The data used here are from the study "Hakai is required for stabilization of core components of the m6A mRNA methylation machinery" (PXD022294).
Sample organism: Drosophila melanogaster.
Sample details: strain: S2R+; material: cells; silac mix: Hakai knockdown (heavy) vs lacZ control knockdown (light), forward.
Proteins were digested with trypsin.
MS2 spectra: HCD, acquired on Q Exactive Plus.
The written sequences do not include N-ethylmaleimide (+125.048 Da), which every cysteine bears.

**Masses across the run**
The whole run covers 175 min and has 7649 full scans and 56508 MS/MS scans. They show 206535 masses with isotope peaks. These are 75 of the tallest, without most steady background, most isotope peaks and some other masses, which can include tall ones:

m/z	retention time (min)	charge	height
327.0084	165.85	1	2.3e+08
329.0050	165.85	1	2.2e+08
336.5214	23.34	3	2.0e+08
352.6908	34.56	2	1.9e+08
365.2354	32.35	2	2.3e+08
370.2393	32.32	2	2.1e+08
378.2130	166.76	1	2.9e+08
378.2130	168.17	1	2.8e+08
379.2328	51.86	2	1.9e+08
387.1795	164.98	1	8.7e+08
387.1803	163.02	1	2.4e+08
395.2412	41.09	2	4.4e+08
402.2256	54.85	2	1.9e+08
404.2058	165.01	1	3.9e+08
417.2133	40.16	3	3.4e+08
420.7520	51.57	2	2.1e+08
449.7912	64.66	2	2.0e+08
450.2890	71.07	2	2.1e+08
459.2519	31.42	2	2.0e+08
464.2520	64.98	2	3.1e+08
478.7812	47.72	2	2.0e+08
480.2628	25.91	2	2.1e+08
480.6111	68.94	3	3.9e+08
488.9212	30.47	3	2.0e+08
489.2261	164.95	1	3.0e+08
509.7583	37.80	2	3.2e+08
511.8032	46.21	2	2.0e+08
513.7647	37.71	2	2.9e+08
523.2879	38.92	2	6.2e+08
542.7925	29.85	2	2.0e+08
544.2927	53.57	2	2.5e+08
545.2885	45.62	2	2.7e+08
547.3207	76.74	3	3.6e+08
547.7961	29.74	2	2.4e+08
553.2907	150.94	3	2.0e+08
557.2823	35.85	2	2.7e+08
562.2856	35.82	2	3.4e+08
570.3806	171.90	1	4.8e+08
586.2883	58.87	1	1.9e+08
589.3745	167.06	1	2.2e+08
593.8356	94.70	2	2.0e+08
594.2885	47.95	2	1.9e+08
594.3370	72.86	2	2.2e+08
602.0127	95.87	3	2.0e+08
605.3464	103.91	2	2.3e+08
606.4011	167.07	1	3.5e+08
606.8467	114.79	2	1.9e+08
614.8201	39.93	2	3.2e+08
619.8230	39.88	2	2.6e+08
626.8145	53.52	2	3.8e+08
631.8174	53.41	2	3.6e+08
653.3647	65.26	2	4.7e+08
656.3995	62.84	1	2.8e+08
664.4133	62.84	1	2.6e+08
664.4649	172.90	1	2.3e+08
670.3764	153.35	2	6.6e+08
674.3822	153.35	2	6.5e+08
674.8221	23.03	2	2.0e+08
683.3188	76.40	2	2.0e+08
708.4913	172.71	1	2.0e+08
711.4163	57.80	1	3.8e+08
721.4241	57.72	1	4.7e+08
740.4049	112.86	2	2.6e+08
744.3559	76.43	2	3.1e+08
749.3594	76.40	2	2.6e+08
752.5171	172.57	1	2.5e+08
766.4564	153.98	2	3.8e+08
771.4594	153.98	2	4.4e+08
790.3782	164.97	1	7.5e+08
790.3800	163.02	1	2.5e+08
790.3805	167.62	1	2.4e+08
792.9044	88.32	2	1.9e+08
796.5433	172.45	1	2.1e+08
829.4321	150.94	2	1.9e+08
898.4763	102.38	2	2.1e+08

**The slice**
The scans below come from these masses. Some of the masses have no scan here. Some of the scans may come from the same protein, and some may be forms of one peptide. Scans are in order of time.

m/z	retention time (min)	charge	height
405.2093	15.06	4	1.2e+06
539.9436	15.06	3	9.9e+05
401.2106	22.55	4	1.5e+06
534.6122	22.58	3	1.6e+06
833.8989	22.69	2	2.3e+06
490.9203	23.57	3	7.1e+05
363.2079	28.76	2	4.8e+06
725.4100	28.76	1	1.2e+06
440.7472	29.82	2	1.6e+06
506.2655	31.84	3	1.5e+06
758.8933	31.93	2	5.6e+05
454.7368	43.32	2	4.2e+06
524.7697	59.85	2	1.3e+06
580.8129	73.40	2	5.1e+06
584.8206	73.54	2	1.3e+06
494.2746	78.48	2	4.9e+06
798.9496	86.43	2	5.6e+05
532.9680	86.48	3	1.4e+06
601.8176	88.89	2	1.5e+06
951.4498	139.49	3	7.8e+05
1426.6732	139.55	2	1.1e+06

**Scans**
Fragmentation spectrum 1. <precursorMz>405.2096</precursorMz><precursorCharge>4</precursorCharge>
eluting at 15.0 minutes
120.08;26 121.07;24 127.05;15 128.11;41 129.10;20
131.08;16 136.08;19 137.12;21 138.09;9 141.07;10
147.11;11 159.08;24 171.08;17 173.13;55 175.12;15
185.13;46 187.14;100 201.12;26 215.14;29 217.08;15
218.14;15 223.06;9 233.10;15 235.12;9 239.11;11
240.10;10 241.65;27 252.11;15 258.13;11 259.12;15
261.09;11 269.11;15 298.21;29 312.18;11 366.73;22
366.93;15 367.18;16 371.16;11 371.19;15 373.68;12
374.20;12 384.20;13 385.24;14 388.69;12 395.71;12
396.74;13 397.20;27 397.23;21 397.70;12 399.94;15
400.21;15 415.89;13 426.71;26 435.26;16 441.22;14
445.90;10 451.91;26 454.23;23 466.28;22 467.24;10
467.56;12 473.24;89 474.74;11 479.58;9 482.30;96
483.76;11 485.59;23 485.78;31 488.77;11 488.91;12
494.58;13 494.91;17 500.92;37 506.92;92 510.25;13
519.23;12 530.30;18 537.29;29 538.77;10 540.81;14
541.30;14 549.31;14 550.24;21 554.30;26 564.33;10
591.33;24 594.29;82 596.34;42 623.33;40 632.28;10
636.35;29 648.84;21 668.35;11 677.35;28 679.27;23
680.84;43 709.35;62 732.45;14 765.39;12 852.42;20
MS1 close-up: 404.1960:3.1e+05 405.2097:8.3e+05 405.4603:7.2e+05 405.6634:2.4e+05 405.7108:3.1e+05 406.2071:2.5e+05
Ion assignments: 185.13 [y1] | 298.21 [y2] | 385.24 [y3] | 482.30 [y4] | 241.65 [y4 2+] | 596.34 [y5] | 732.45 [y6] | 366.73 [y6 2+] | 435.26 [y7 2+] | 485.78 [y8 2+] | 623.33 [y10 2+] | 415.89 [y10 3+] | 680.84 [y11 2+] | 454.23 [y11 3+] | 709.35 [y12 2+] | 473.24 [y12 3+] | 506.92 [y13 3+] | 201.12 [b2] | 540.81 [y9-H2O 2+] | 541.30 [y9-NH3 2+] | 591.33 [y10-CH4SO 2+] | 648.84 [y11-CH4SO 2+] | 677.35 [y12-CH4SO 2+] | 173.13 [a2]
Best match: VTGDM(+15.99)QTHK(+8.01)NPSLR(+10.01)
Confidence in the match: 0.99
From: Adenylyl cyclase-associated protein (capt, Q9VPX6)

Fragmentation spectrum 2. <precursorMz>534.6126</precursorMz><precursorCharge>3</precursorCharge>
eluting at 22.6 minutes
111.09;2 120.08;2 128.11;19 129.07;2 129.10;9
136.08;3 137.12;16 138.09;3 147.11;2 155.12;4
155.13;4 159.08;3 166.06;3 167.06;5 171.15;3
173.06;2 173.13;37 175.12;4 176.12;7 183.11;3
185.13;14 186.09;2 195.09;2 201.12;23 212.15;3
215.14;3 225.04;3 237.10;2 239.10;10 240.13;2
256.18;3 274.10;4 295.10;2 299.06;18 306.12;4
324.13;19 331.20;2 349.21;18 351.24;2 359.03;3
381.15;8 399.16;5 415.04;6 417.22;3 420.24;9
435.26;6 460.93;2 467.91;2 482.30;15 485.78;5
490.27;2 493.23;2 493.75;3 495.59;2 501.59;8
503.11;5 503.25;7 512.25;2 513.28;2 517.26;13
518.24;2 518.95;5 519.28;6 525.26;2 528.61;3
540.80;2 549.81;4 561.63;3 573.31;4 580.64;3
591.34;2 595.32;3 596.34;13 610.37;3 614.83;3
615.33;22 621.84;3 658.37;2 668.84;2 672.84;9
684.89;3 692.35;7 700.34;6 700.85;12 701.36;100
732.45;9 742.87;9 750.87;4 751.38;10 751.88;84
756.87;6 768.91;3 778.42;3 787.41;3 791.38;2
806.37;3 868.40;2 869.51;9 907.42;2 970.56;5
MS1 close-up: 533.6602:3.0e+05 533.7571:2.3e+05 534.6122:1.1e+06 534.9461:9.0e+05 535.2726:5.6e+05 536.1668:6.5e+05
Compared with scan 1, the neutral mass is about 15.99 Da lighter. Recurring here: that scan's b2, y1, y4, y5, y6, y7 2+ and y8 2+. Shifted by that mass, divided by the ion's charge: that scan's y10 2+ to 615.33, y11 2+ to 672.84, y12 2+ to 701.36, y12 3+ to 467.91, y13 3+ to 501.59.
Ion assignments: 185.13 [y1] | 482.30 [y4] | 596.34 [y5] | 732.45 [y6] | 869.51 [y7] | 435.26 [y7 2+] | 970.56 [y8] | 485.78 [y8 2+] | 549.81 [y9 2+] | 615.33 [y10 2+] | 672.84 [y11 2+] | 701.36 [y12 2+] | 467.91 [y12 3+] | 751.88 [y13 2+] | 501.59 [y13 3+] | 201.12 [b2] | 540.80 [y9-H2O 2+] | 692.35 [y12-H2O 2+] | 742.87 [y13-H2O 2+] | 183.11 [b2-H2O] | 240.13 [b3-H2O] | 700.34 [b13-H2O 2+] | 173.13 [a2] | 528.61 [parent-H2O 3+] | 159.08 [internal TG] | 173.06 [internal GD] | 274.10 [internal TGD]
Best match: VTGDMQTHK(+8.01)NPSLR(+10.01)
Confidence in the match: 0.99
From: Adenylyl cyclase-associated protein (capt, Q9VPX6)

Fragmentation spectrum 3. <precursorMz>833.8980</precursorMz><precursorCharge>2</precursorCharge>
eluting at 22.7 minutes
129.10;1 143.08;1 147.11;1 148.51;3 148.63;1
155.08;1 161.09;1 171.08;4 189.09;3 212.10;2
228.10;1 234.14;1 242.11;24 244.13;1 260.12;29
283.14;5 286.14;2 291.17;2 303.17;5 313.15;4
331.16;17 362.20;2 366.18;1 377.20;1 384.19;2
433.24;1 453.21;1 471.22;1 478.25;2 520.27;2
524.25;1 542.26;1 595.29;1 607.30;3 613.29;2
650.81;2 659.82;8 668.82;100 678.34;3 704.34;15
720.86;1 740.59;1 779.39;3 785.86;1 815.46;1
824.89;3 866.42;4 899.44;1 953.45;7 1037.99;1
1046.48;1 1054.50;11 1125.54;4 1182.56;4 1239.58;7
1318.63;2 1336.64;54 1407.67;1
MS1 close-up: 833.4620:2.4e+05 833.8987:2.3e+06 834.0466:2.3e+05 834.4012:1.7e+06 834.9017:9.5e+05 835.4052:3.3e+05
Ion assignments: 147.11 [y1] | 234.14 [y2] | 291.17 [y3] | 362.20 [y4] | 433.24 [y5] | 520.27 [y6] | 607.30 [y7] | 678.34 [y8] | 779.39 [y9] | 866.42 [y10] | 953.45 [y11] | 1054.50 [y12] | 1125.54 [y13] | 1182.56 [y14] | 1239.58 [y15] | 1336.64 [y16] | 668.82 [y16 2+] | 1407.67 [y17] | 704.34 [y17 2+] | 189.09 [b2] | 260.12 [b3] | 331.16 [b4] | 542.26 [b7] | 613.29 [b8] | 129.10 [y1-H2O] | 1318.63 [y16-H2O] | 659.82 [y16-H2O 2+] | 171.08 [b2-H2O] | 242.11 [b3-H2O] | 313.15 [b4-H2O] | 524.25 [b7-H2O] | 595.29 [b8-H2O] | 161.09 [a2] | 303.17 [a4] | 824.89 [parent-H2O 2+] | 143.08 [internal AA] | 155.08 [internal PG] | 212.10 [internal PGG] | 244.13 [internal TAA] | 283.14 [internal APGG] | 384.19 [internal PGGAT] | 471.22 [internal PGGATS]
Best match: STAAPGGATSSTASSAAGSK
Confidence in the match: 0.99
From: RE24907p (Saf-B, Q8IGV1)

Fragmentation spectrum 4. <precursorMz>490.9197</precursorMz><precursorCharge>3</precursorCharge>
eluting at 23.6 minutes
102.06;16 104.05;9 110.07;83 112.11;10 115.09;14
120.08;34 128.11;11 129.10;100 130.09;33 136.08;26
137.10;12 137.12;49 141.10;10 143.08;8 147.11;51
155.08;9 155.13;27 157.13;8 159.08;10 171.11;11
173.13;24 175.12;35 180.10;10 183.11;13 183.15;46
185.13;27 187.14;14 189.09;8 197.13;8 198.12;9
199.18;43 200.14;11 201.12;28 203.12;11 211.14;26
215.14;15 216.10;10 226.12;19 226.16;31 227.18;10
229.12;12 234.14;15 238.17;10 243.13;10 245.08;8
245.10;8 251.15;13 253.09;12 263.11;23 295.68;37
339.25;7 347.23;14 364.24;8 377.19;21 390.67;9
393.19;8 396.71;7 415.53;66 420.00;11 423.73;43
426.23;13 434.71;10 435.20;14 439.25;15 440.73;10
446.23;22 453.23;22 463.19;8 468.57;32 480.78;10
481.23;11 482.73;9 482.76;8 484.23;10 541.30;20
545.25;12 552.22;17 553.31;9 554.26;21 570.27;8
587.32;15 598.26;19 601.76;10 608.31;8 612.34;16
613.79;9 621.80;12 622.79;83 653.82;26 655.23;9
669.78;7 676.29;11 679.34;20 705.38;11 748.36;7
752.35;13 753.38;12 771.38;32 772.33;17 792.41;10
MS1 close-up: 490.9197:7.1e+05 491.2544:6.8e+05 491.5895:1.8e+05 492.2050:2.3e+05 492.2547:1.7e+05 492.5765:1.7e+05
Ion assignments: 147.11 [y1] | 347.23 [y3] | 238.17 [y4 2+] | 295.68 [y5 2+] | 705.38 [y6] | 792.41 [y7] | 396.71 [y7 2+] | 554.26 [y10 2+] | 622.79 [y11 2+] | 415.53 [y11 3+] | 453.23 [y12 3+] | 227.18 [b2] | 364.24 [b3] | 608.31 [b5] | 679.34 [b6] | 129.10 [y1-H2O] | 130.09 [y1-NH3] | 613.79 [y11-H2O 2+] | 653.82 [b12-H2O 2+] | 199.18 [a2] | 102.06 [immonium E] | 110.07 [immonium H]
Best match: LLHDEASDDKSIK
Confidence in the match: 0.99
From: RE24907p (Saf-B, Q8IGV1)

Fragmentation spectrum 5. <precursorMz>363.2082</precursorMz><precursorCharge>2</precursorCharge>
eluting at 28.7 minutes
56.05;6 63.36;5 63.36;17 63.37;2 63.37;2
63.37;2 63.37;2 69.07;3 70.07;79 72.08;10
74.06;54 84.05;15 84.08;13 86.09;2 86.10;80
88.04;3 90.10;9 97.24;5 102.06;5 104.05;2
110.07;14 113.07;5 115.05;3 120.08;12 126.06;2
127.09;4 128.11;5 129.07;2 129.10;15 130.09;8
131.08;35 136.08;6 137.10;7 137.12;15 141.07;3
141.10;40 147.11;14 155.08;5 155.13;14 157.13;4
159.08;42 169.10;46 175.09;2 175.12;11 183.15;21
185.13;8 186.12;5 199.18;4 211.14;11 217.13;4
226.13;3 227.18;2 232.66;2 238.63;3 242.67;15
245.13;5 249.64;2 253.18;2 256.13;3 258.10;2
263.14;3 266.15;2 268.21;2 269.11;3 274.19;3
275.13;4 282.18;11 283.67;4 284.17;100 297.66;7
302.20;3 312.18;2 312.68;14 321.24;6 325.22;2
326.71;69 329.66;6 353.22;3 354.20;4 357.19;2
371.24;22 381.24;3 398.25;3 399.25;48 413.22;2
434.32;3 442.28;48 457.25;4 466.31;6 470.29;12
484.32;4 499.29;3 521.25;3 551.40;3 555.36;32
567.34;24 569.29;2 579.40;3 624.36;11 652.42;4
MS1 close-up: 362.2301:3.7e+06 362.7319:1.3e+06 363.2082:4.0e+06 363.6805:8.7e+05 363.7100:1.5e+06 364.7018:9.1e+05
Ion assignments: 155.13 [y1] | 302.20 [y2] | 399.25 [y3] | 470.29 [y4] | 567.34 [y5] | 284.17 [y5 2+] | 624.36 [y6] | 312.68 [y6 2+] | 159.08 [b2] | 256.13 [b3] | 137.12 [y1-H2O] | 381.24 [y3-H2O] | 141.07 [b2-H2O] | 74.06 [a1] | 131.08 [a2] | 354.20 [parent-H2O 2+] | 266.15 [internal PAP] | 413.22 [internal PAPF] | 70.07 [immonium P] | 120.08 [immonium F]
Best match: TGPAPFK(+8.01)
Confidence in the match: 0.99
From: Adenylyl cyclase-associated protein (capt, Q9VPX6)

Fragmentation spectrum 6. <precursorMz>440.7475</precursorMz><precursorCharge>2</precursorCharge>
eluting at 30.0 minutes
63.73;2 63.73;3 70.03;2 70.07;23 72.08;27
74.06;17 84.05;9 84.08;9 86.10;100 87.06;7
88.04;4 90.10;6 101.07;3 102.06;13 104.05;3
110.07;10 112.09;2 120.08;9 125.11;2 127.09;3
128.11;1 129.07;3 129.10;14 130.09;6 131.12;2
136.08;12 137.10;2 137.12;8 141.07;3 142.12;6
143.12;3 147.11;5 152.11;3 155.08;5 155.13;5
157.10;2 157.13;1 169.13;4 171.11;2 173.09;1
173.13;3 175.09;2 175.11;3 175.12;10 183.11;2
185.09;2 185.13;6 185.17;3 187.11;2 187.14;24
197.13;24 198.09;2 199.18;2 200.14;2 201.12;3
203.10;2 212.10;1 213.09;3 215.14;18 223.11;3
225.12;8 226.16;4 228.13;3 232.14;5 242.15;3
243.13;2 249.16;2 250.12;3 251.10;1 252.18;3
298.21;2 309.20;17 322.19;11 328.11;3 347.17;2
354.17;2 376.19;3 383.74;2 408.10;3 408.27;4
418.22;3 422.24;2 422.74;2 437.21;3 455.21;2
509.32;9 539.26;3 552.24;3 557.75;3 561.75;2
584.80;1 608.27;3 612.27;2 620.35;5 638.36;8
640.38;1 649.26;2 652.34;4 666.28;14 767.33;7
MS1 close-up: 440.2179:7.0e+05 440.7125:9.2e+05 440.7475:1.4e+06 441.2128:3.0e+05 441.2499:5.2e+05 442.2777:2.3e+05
Ion assignments: 155.13 [y1] | 252.18 [y2] | 309.20 [y3] | 408.27 [y4] | 509.32 [y5] | 638.36 [y6] | 243.13 [b2] | 137.12 [y1-H2O] | 620.35 [y6-H2O] | 225.12 [b2-H2O] | 354.17 [b3-H2O] | 455.21 [b4-H2O] | 102.06 [a1] | 215.14 [a2] | 70.07 [immonium P] | 72.08 [immonium V] | 74.06 [immonium T] | 84.05 [immonium E-H2O] | 86.10 [immonium L/I]
Best match: ELETVGPK(+8.01)
Confidence in the match: 0.90
From: RE24907p (Saf-B, Q8IGV1)

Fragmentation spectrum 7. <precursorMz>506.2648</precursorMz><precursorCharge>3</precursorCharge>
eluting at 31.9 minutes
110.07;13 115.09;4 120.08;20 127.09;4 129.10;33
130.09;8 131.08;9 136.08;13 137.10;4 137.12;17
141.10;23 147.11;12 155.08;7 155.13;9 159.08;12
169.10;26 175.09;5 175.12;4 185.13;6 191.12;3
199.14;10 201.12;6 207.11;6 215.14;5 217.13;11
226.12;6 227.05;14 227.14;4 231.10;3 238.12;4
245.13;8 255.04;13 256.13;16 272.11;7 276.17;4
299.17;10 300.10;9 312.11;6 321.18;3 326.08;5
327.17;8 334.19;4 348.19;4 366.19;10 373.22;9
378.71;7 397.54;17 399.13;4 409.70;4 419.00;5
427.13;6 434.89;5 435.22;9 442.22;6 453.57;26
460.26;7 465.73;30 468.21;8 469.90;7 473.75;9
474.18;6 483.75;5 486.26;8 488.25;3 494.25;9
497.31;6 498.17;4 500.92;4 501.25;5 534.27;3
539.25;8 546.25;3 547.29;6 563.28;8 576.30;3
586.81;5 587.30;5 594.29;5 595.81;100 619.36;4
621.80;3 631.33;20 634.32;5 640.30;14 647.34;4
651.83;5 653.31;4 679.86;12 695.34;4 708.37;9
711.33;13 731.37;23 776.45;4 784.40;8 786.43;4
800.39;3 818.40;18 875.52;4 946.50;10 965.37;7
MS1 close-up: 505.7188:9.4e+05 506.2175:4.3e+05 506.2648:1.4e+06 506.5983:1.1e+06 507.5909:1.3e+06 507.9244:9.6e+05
Against scan 5, the neutral mass is about 791.37 Da heavier. Recurring here: scan 5's b2 and b3. Moved by the same mass, divided by the ion's charge: that scan's y1 to 946.50 (y10 here), y5 2+ to 679.86 (y14 2+ here), y6 2+ to 708.37 (y15 2+ here).
Ion assignments: 147.11 [y1] | 348.19 [y4] | 435.22 [y5] | 563.28 [y6] | 634.32 [y7] | 731.37 [y8] | 366.19 [y8 2+] | 818.40 [y9] | 409.70 [y9 2+] | 946.50 [y10] | 473.75 [y10 2+] | 547.29 [y11 2+] | 595.81 [y12 2+] | 631.33 [y13 2+] | 679.86 [y14 2+] | 453.57 [y14 3+] | 708.37 [y15 2+] | 159.08 [b2] | 256.13 [b3] | 327.17 [b4] | 129.10 [y1-H2O] | 130.09 [y1-NH3] | 546.25 [y6-NH3] | 800.39 [y9-H2O] | 586.81 [y12-H2O 2+] | 587.30 [y12-NH3 2+] | 238.12 [b3-H2O] | 576.30 [b12-H2O 2+] | 131.08 [a2] | 299.17 [a4] | 226.12 [internal GPA] | 373.22 [internal PFK] | 460.26 [internal PFKS] | 120.08 [immonium F]
Best match: TGPAPFKSPAQSGGSK
Confidence in the match: 0.99
From: Adenylyl cyclase-associated protein (capt, Q9VPX6)
Likely co-fragmented peptide: CAATAM(+15.99)SSK (2+), giving 300.10 [b2] | 321.18 [y3] | 468.21 [y4] | 539.25 [y5] | 640.30 [y6] | 711.33 [y7]

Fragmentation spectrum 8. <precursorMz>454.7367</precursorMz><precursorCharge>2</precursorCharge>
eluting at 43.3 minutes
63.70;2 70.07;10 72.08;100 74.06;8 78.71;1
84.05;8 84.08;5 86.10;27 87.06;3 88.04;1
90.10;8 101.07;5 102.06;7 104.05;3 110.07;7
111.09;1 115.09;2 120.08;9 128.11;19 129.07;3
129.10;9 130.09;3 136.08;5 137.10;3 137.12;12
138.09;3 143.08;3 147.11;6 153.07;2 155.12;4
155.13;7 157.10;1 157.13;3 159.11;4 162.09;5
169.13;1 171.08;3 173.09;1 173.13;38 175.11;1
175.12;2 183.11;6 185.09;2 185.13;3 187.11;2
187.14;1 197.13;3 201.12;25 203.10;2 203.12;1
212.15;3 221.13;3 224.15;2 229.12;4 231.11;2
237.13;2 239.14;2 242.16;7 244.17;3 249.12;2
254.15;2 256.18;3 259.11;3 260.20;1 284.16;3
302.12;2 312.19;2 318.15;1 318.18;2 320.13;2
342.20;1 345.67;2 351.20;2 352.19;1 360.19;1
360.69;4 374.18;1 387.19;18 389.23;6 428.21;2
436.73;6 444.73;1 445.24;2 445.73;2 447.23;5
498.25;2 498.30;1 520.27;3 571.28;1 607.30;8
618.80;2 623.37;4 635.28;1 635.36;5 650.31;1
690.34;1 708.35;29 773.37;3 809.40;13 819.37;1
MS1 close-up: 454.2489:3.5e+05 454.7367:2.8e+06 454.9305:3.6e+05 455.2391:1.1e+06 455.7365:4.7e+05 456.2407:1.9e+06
Ion assignments: no ion series assigned
Best match: none found

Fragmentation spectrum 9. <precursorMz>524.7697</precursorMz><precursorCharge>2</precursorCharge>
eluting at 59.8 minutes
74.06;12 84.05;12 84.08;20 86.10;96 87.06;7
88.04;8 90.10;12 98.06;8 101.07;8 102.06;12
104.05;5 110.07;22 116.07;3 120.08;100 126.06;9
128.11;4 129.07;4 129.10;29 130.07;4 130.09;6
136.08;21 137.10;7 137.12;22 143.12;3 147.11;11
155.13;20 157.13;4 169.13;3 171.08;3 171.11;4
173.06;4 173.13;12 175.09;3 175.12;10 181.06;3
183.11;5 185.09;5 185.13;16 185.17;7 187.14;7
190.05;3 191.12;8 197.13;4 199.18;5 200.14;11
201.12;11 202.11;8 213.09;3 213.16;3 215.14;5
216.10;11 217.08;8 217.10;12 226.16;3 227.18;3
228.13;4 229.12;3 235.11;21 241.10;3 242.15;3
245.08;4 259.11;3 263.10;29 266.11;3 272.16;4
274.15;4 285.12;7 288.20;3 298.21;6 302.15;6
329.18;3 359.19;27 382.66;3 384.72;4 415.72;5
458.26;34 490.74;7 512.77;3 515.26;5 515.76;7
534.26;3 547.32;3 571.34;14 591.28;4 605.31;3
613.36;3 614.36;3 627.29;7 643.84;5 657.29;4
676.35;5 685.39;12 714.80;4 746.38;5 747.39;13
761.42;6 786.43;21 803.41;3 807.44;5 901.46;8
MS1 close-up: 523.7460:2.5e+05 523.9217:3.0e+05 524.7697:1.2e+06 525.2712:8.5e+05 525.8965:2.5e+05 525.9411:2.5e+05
Ion assignments: 185.13 [y1] | 272.16 [y2] | 359.19 [y3] | 458.26 [y4] | 571.34 [y5] | 685.39 [y6] | 786.43 [y7] | 901.46 [y8] | 263.10 [b2] | 591.28 [b5] | 384.72 [y7-H2O 2+] | 235.11 [a2] | 515.76 [parent-H2O 2+] | 185.17 [internal LV-CO] | 200.14 [internal NL-CO] | 213.16 [internal LV] | 216.10 [internal TN] | 217.08 [internal DT] | 228.13 [internal NL] | 329.18 [internal TNL] | 74.06 [immonium T] | 86.10 [immonium L/I] | 87.06 [immonium N] | 88.04 [immonium D] | 120.08 [immonium F]
Best match: FDTNLVSSR(+10.01)
Confidence in the match: 0.99
From: RE24907p (Saf-B, Q8IGV1)

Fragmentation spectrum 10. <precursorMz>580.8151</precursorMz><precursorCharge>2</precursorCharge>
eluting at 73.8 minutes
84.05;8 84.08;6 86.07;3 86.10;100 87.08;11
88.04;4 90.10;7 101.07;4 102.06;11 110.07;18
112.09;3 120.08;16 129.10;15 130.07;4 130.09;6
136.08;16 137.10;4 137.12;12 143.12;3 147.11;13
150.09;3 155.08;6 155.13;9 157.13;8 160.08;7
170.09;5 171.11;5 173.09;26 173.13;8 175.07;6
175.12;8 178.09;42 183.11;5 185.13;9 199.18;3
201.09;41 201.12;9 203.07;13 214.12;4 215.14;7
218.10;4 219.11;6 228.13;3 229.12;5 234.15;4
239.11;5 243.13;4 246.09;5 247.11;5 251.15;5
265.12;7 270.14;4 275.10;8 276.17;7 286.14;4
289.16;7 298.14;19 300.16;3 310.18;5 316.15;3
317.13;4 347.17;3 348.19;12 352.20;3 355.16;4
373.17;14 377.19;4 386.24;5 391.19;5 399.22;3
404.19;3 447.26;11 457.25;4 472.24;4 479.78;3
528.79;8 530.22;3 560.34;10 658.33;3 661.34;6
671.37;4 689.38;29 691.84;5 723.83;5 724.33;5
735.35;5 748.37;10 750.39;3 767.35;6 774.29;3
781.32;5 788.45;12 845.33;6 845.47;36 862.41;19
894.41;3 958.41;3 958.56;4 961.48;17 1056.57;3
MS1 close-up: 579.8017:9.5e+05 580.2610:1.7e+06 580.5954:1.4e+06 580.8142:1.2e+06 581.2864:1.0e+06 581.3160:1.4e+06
Ion assignments: 147.11 [y1] | 234.15 [y2] | 348.19 [y3] | 447.26 [y4] | 560.34 [y5] | 689.38 [y6] | 788.45 [y7] | 845.47 [y8] | 958.56 [y9] | 479.78 [y9 2+] | 203.07 [b2] | 316.15 [b3] | 373.17 [b4] | 472.24 [b5] | 129.10 [y1-H2O] | 130.09 [y1-NH3] | 671.37 [y6-H2O] | 298.14 [b3-H2O] | 355.16 [b4-H2O] | 88.04 [a1] | 175.07 [a2] | 286.14 [internal GVE] | 399.22 [internal LGVE] | 84.05 [immonium E-H2O] | 84.08 [immonium K-NH3] | 86.10 [immonium L/I] | 102.06 [immonium E]
Best match: DSLGVEIVNSK
Confidence in the match: 0.99
From: Adenylyl cyclase-associated protein (capt, Q9VPX6)

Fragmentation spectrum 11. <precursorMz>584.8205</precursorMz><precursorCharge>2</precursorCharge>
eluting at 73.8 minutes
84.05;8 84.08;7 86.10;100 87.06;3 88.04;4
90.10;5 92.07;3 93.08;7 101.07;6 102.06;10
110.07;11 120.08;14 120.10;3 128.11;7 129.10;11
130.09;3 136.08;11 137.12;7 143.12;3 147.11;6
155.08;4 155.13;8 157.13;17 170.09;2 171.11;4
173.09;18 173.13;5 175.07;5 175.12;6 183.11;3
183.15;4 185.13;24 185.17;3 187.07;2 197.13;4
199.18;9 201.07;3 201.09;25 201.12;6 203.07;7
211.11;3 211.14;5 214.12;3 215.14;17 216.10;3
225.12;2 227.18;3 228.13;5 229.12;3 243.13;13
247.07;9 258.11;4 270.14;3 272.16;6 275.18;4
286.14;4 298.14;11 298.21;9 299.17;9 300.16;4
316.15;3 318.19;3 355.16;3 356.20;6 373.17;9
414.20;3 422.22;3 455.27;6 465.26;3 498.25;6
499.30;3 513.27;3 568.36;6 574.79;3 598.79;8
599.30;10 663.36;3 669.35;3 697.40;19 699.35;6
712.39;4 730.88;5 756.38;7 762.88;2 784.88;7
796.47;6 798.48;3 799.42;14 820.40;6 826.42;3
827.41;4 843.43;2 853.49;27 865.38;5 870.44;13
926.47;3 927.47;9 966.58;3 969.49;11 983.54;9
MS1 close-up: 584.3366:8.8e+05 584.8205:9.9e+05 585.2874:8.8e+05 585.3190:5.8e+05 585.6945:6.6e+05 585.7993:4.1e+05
Compared with scan 10, the neutral mass is about 8.01 Da heavier. Recurring here: scan 10's b2, b3 and b4. Moved by the same mass: that scan's y1 to 155.13, y3 to 356.20, y4 to 455.27, y5 to 568.36, y6 to 697.40.
Ion assignments: 155.13 [y1] | 356.20 [y3] | 455.27 [y4] | 568.36 [y5] | 697.40 [y6] | 796.47 [y7] | 853.49 [y8] | 966.58 [y9] | 203.07 [b2] | 316.15 [b3] | 373.17 [b4] | 137.12 [y1-H2O] | 298.14 [b3-H2O] | 355.16 [b4-H2O] | 88.04 [a1] | 175.07 [a2] | 286.14 [internal GVE] | 84.05 [immonium E-H2O] | 86.10 [immonium L/I] | 87.06 [immonium N] | 102.06 [immonium E]
Best match: DSLGVEIVNSK(+8.01)
Confidence in the match: 0.99
From: Adenylyl cyclase-associated protein (capt, Q9VPX6)

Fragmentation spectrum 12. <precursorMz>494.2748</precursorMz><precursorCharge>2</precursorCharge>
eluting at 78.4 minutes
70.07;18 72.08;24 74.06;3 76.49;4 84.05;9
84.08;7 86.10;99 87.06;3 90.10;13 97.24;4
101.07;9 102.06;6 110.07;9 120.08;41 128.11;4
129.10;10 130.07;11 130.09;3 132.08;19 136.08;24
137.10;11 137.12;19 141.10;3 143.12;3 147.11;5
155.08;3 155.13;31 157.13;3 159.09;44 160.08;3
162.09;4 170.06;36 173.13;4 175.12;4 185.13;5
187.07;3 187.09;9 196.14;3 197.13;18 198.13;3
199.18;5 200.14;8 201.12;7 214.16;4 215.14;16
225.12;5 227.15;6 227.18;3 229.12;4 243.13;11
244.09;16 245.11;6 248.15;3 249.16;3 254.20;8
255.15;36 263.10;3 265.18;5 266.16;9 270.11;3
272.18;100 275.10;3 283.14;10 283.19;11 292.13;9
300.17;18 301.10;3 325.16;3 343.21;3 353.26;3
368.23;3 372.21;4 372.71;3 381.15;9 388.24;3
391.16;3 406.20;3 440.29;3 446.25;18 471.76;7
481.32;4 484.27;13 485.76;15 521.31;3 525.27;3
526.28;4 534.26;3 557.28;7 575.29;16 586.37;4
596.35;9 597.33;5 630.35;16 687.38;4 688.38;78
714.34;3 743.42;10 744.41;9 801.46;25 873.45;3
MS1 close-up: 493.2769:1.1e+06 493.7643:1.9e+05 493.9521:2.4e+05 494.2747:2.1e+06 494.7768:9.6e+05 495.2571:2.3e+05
Ion assignments: 155.13 [y1] | 283.19 [y2] | 446.25 [y3] | 575.29 [y4] | 688.38 [y5] | 801.46 [y6] | 300.17 [b2] | 137.12 [y1-H2O] | 265.18 [y2-H2O] | 266.16 [y2-NH3] | 557.28 [y4-H2O] | 272.18 [a2] | 485.76 [parent-NH3 2+] | 199.18 [internal II-CO] | 215.14 [internal IE-CO] | 225.12 [internal IE-H2O] | 227.18 [internal II] | 243.13 [internal IE] | 292.13 [internal YQ] | 406.20 [internal IEY] | 534.26 [internal IEYQ] | 84.05 [immonium E-H2O] | 86.10 [immonium L/I] | 101.07 [immonium Q] | 102.06 [immonium E] | 136.08 [immonium Y] | 159.09 [immonium W]
Best match: WIIEYQK(+8.01)
Confidence in the match: 0.99
From: Adenylyl cyclase-associated protein (capt, Q9VPX6)

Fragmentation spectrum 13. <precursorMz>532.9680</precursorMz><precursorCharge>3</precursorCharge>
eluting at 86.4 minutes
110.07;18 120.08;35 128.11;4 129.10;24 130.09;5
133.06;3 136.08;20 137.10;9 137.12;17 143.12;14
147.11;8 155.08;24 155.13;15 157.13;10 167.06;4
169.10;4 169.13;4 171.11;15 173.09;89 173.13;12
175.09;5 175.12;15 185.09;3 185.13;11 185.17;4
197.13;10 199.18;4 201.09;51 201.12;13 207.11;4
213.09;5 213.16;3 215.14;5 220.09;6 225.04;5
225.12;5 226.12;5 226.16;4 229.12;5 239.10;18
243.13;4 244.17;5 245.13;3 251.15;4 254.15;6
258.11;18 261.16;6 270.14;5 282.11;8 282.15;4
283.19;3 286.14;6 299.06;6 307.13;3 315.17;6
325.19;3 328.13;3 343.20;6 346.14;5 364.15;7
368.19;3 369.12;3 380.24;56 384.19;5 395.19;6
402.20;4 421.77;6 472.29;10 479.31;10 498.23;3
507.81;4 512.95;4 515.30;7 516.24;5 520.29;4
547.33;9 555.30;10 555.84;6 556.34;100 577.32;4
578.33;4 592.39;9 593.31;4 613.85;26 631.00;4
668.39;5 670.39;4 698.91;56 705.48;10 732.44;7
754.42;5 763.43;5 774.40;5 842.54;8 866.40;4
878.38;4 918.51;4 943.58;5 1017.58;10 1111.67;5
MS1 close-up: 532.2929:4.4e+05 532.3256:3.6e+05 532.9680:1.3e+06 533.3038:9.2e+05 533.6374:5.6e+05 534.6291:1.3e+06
Ion assignments: 155.13 [y1] | 226.16 [y2] | 283.19 [y3] | 380.24 [y4] | 479.31 [y5] | 592.39 [y6] | 705.48 [y7] | 842.54 [y8] | 421.77 [y8 2+] | 943.58 [y9] | 472.29 [y9 2+] | 507.81 [y10 2+] | 1111.67 [y11] | 556.34 [y11 2+] | 613.85 [y12 2+] | 670.39 [y13 2+] | 698.91 [y14 2+] | 763.43 [y15 2+] | 201.09 [b2] | 258.11 [b3] | 137.12 [y1-H2O] | 547.33 [y11-H2O 2+] | 754.42 [y15-H2O 2+] | 173.09 [a2] | 143.12 [internal GL-CO] | 155.08 [internal PG] | 169.10 [internal PA] | 169.13 [internal VP-CO] | 171.11 [internal GL] | 185.09 [internal DP-CO] | 185.17 [internal IV-CO] | 197.13 [internal VP] | 201.12 [internal LD-CO] | 213.09 [internal DP] | 213.16 [internal IV] | 226.12 [internal PGA] | 229.12 [internal LD] | 251.15 [internal HL] | 254.15 [internal VPG] | 270.14 [internal PAT] | 286.14 [internal GLD] | 325.19 [internal VPGA] | 520.29 [internal PATHL] | 110.07 [immonium H]
Best match: AEGLDPATHLIVPGAK(+8.01)
Confidence in the match: 0.99
From: RE24907p (Saf-B, Q8IGV1)

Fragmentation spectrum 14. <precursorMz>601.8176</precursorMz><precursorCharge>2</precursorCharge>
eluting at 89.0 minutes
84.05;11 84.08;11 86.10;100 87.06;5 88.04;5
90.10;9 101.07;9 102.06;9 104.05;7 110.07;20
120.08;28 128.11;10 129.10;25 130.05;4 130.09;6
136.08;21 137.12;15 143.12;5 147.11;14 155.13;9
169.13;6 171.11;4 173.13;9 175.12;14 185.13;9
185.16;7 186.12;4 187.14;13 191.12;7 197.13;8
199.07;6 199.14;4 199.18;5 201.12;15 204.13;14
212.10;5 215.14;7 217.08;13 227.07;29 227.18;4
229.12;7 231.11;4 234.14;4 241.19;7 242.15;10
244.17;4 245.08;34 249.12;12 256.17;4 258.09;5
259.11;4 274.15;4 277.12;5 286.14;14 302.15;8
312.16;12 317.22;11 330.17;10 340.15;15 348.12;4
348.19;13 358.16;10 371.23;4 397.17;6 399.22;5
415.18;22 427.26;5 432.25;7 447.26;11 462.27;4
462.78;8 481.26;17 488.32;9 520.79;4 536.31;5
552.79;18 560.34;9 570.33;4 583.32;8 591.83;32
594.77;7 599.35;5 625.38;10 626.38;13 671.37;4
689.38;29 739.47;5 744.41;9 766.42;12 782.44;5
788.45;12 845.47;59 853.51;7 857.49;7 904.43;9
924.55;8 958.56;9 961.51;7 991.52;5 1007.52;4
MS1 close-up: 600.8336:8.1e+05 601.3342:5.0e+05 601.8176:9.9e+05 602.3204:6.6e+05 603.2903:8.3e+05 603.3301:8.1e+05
Compared with scan 10, this peptide measures about 42.00 Da heavier. Recurring here: that scan's y2, y3, y4, y5, y6, y7, y8 and y9. Moved by the same mass: that scan's b2 to 245.08, b3 to 358.16, b4 to 415.18.
Ion assignments: 147.11 [y1] | 234.14 [y2] | 348.19 [y3] | 447.26 [y4] | 560.34 [y5] | 689.38 [y6] | 788.45 [y7] | 845.47 [y8] | 958.56 [y9] | 245.08 [b2] | 358.16 [b3] | 415.18 [b4] | 129.10 [y1-H2O] | 130.09 [y1-NH3] | 671.37 [y6-H2O] | 227.07 [b2-H2O] | 340.15 [b3-H2O] | 397.17 [b4-H2O] | 130.05 [a1] | 217.08 [a2] | 330.17 [a3] | 286.14 [internal GVE] | 399.22 [internal LGVE] | 84.05 [immonium E-H2O] | 84.08 [immonium K-NH3] | 86.10 [immonium L/I] | 87.06 [immonium N] | 88.04 [immonium D] | 102.06 [immonium E]
Best match: (+42.01)-DSLGVEIVNSK
Confidence in the match: 0.85
From: Adenylyl cyclase-associated protein (capt, Q9VPX6)

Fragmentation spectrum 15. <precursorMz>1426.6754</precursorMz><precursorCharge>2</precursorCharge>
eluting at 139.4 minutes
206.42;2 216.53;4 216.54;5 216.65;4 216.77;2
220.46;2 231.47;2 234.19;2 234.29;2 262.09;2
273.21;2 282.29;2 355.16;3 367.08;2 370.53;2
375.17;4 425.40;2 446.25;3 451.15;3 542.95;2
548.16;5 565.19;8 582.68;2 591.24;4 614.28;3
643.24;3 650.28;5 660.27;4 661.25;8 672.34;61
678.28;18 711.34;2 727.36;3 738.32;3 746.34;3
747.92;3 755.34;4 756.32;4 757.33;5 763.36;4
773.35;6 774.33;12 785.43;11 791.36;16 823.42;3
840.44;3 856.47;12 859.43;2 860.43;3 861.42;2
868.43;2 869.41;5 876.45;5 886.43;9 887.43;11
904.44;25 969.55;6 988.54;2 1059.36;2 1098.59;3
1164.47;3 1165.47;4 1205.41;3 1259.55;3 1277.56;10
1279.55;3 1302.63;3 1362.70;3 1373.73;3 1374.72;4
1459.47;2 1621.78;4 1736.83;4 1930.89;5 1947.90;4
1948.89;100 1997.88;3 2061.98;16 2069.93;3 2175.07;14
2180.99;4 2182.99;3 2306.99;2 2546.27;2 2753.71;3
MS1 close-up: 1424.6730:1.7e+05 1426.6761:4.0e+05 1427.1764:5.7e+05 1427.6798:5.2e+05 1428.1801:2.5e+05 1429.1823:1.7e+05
Ion assignments: 446.25 [y3] | 672.34 [y5] | 785.43 [y6] | 856.47 [y7] | 969.55 [y8] | 1098.59 [y9] | 1362.70 [y11] | 1621.78 [y14] | 1736.83 [y15] | 1948.89 [y17] | 2061.98 [y18] | 2175.07 [y19] | 451.15 [b4] | 565.19 [b5] | 678.28 [b6] | 791.36 [b7] | 904.44 [b8] | 2180.99 [b20] | 1930.89 [y17-H2O] | 548.16 [b5-NH3] | 614.28 [b6-CH4SO] | 660.27 [b6-H2O] | 661.25 [b6-NH3] | 727.36 [b7-CH4SO] | 773.35 [b7-H2O] | 774.33 [b7-NH3] | 840.44 [b8-CH4SO] | 886.43 [b8-H2O] | 887.43 [b8-NH3] | 650.28 [a6] | 763.36 [a7] | 876.45 [a8] | 262.09 [internal M(+15.99)N] | 355.16 [internal PEQ] | 375.17 [internal M(+15.99)NI]
Best match: SSEM(+15.99)NILLPDDSGDYTELALPEQYK(+8.01)
Confidence in the match: 0.99
From: Adenylyl cyclase-associated protein (capt, Q9VPX6)

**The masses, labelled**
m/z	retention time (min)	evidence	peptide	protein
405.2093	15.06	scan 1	VTGDM(+15.99)QTHK(+8.01)NPSLR(+10.01)	capt
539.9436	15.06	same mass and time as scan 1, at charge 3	VTGDM(+15.99)QTHK(+8.01)NPSLR(+10.01)	capt
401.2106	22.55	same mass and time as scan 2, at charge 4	VTGDMQTHK(+8.01)NPSLR(+10.01)	capt
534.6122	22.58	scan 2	VTGDMQTHK(+8.01)NPSLR(+10.01)	capt
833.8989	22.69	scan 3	STAAPGGATSSTASSAAGSK	Saf-B
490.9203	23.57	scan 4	LLHDEASDDKSIK	Saf-B
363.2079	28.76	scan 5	TGPAPFK(+8.01)	capt
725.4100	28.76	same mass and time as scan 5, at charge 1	TGPAPFK(+8.01)	capt
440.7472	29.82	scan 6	ELETVGPK(+8.01)	Saf-B
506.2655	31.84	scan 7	TGPAPFKSPAQSGGSK	capt
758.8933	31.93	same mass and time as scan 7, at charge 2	TGPAPFKSPAQSGGSK	capt
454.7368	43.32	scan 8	unknown	-
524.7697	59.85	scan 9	FDTNLVSSR(+10.01)	Saf-B
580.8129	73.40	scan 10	DSLGVEIVNSK	capt
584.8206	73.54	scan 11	DSLGVEIVNSK(+8.01)	capt
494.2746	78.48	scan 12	WIIEYQK(+8.01)	capt
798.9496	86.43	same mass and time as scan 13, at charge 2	AEGLDPATHLIVPGAK(+8.01)	Saf-B
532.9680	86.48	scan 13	AEGLDPATHLIVPGAK(+8.01)	Saf-B
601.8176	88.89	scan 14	(+42.01)-DSLGVEIVNSK	capt
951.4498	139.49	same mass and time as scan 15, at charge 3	SSEM(+15.99)NILLPDDSGDYTELALPEQYK(+8.01)	capt
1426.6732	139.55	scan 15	SSEM(+15.99)NILLPDDSGDYTELALPEQYK(+8.01)	capt

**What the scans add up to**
- Scans 1, 2, 5, 7, 10, 11, 12, 14 and 15: 6 peptides of Adenylyl cyclase-associated protein (capt, Q9VPX6). These scans cover residues 586-615, 637-643 and 731-766 of its 783 residues.
- Scans 3, 4, 6, 9 and 13: 5 peptides of RE24907p (Saf-B, Q8IGV1). These scans cover residues 73-80, 93-108, 248-260, 318-337 and 703-711 of its 977 residues.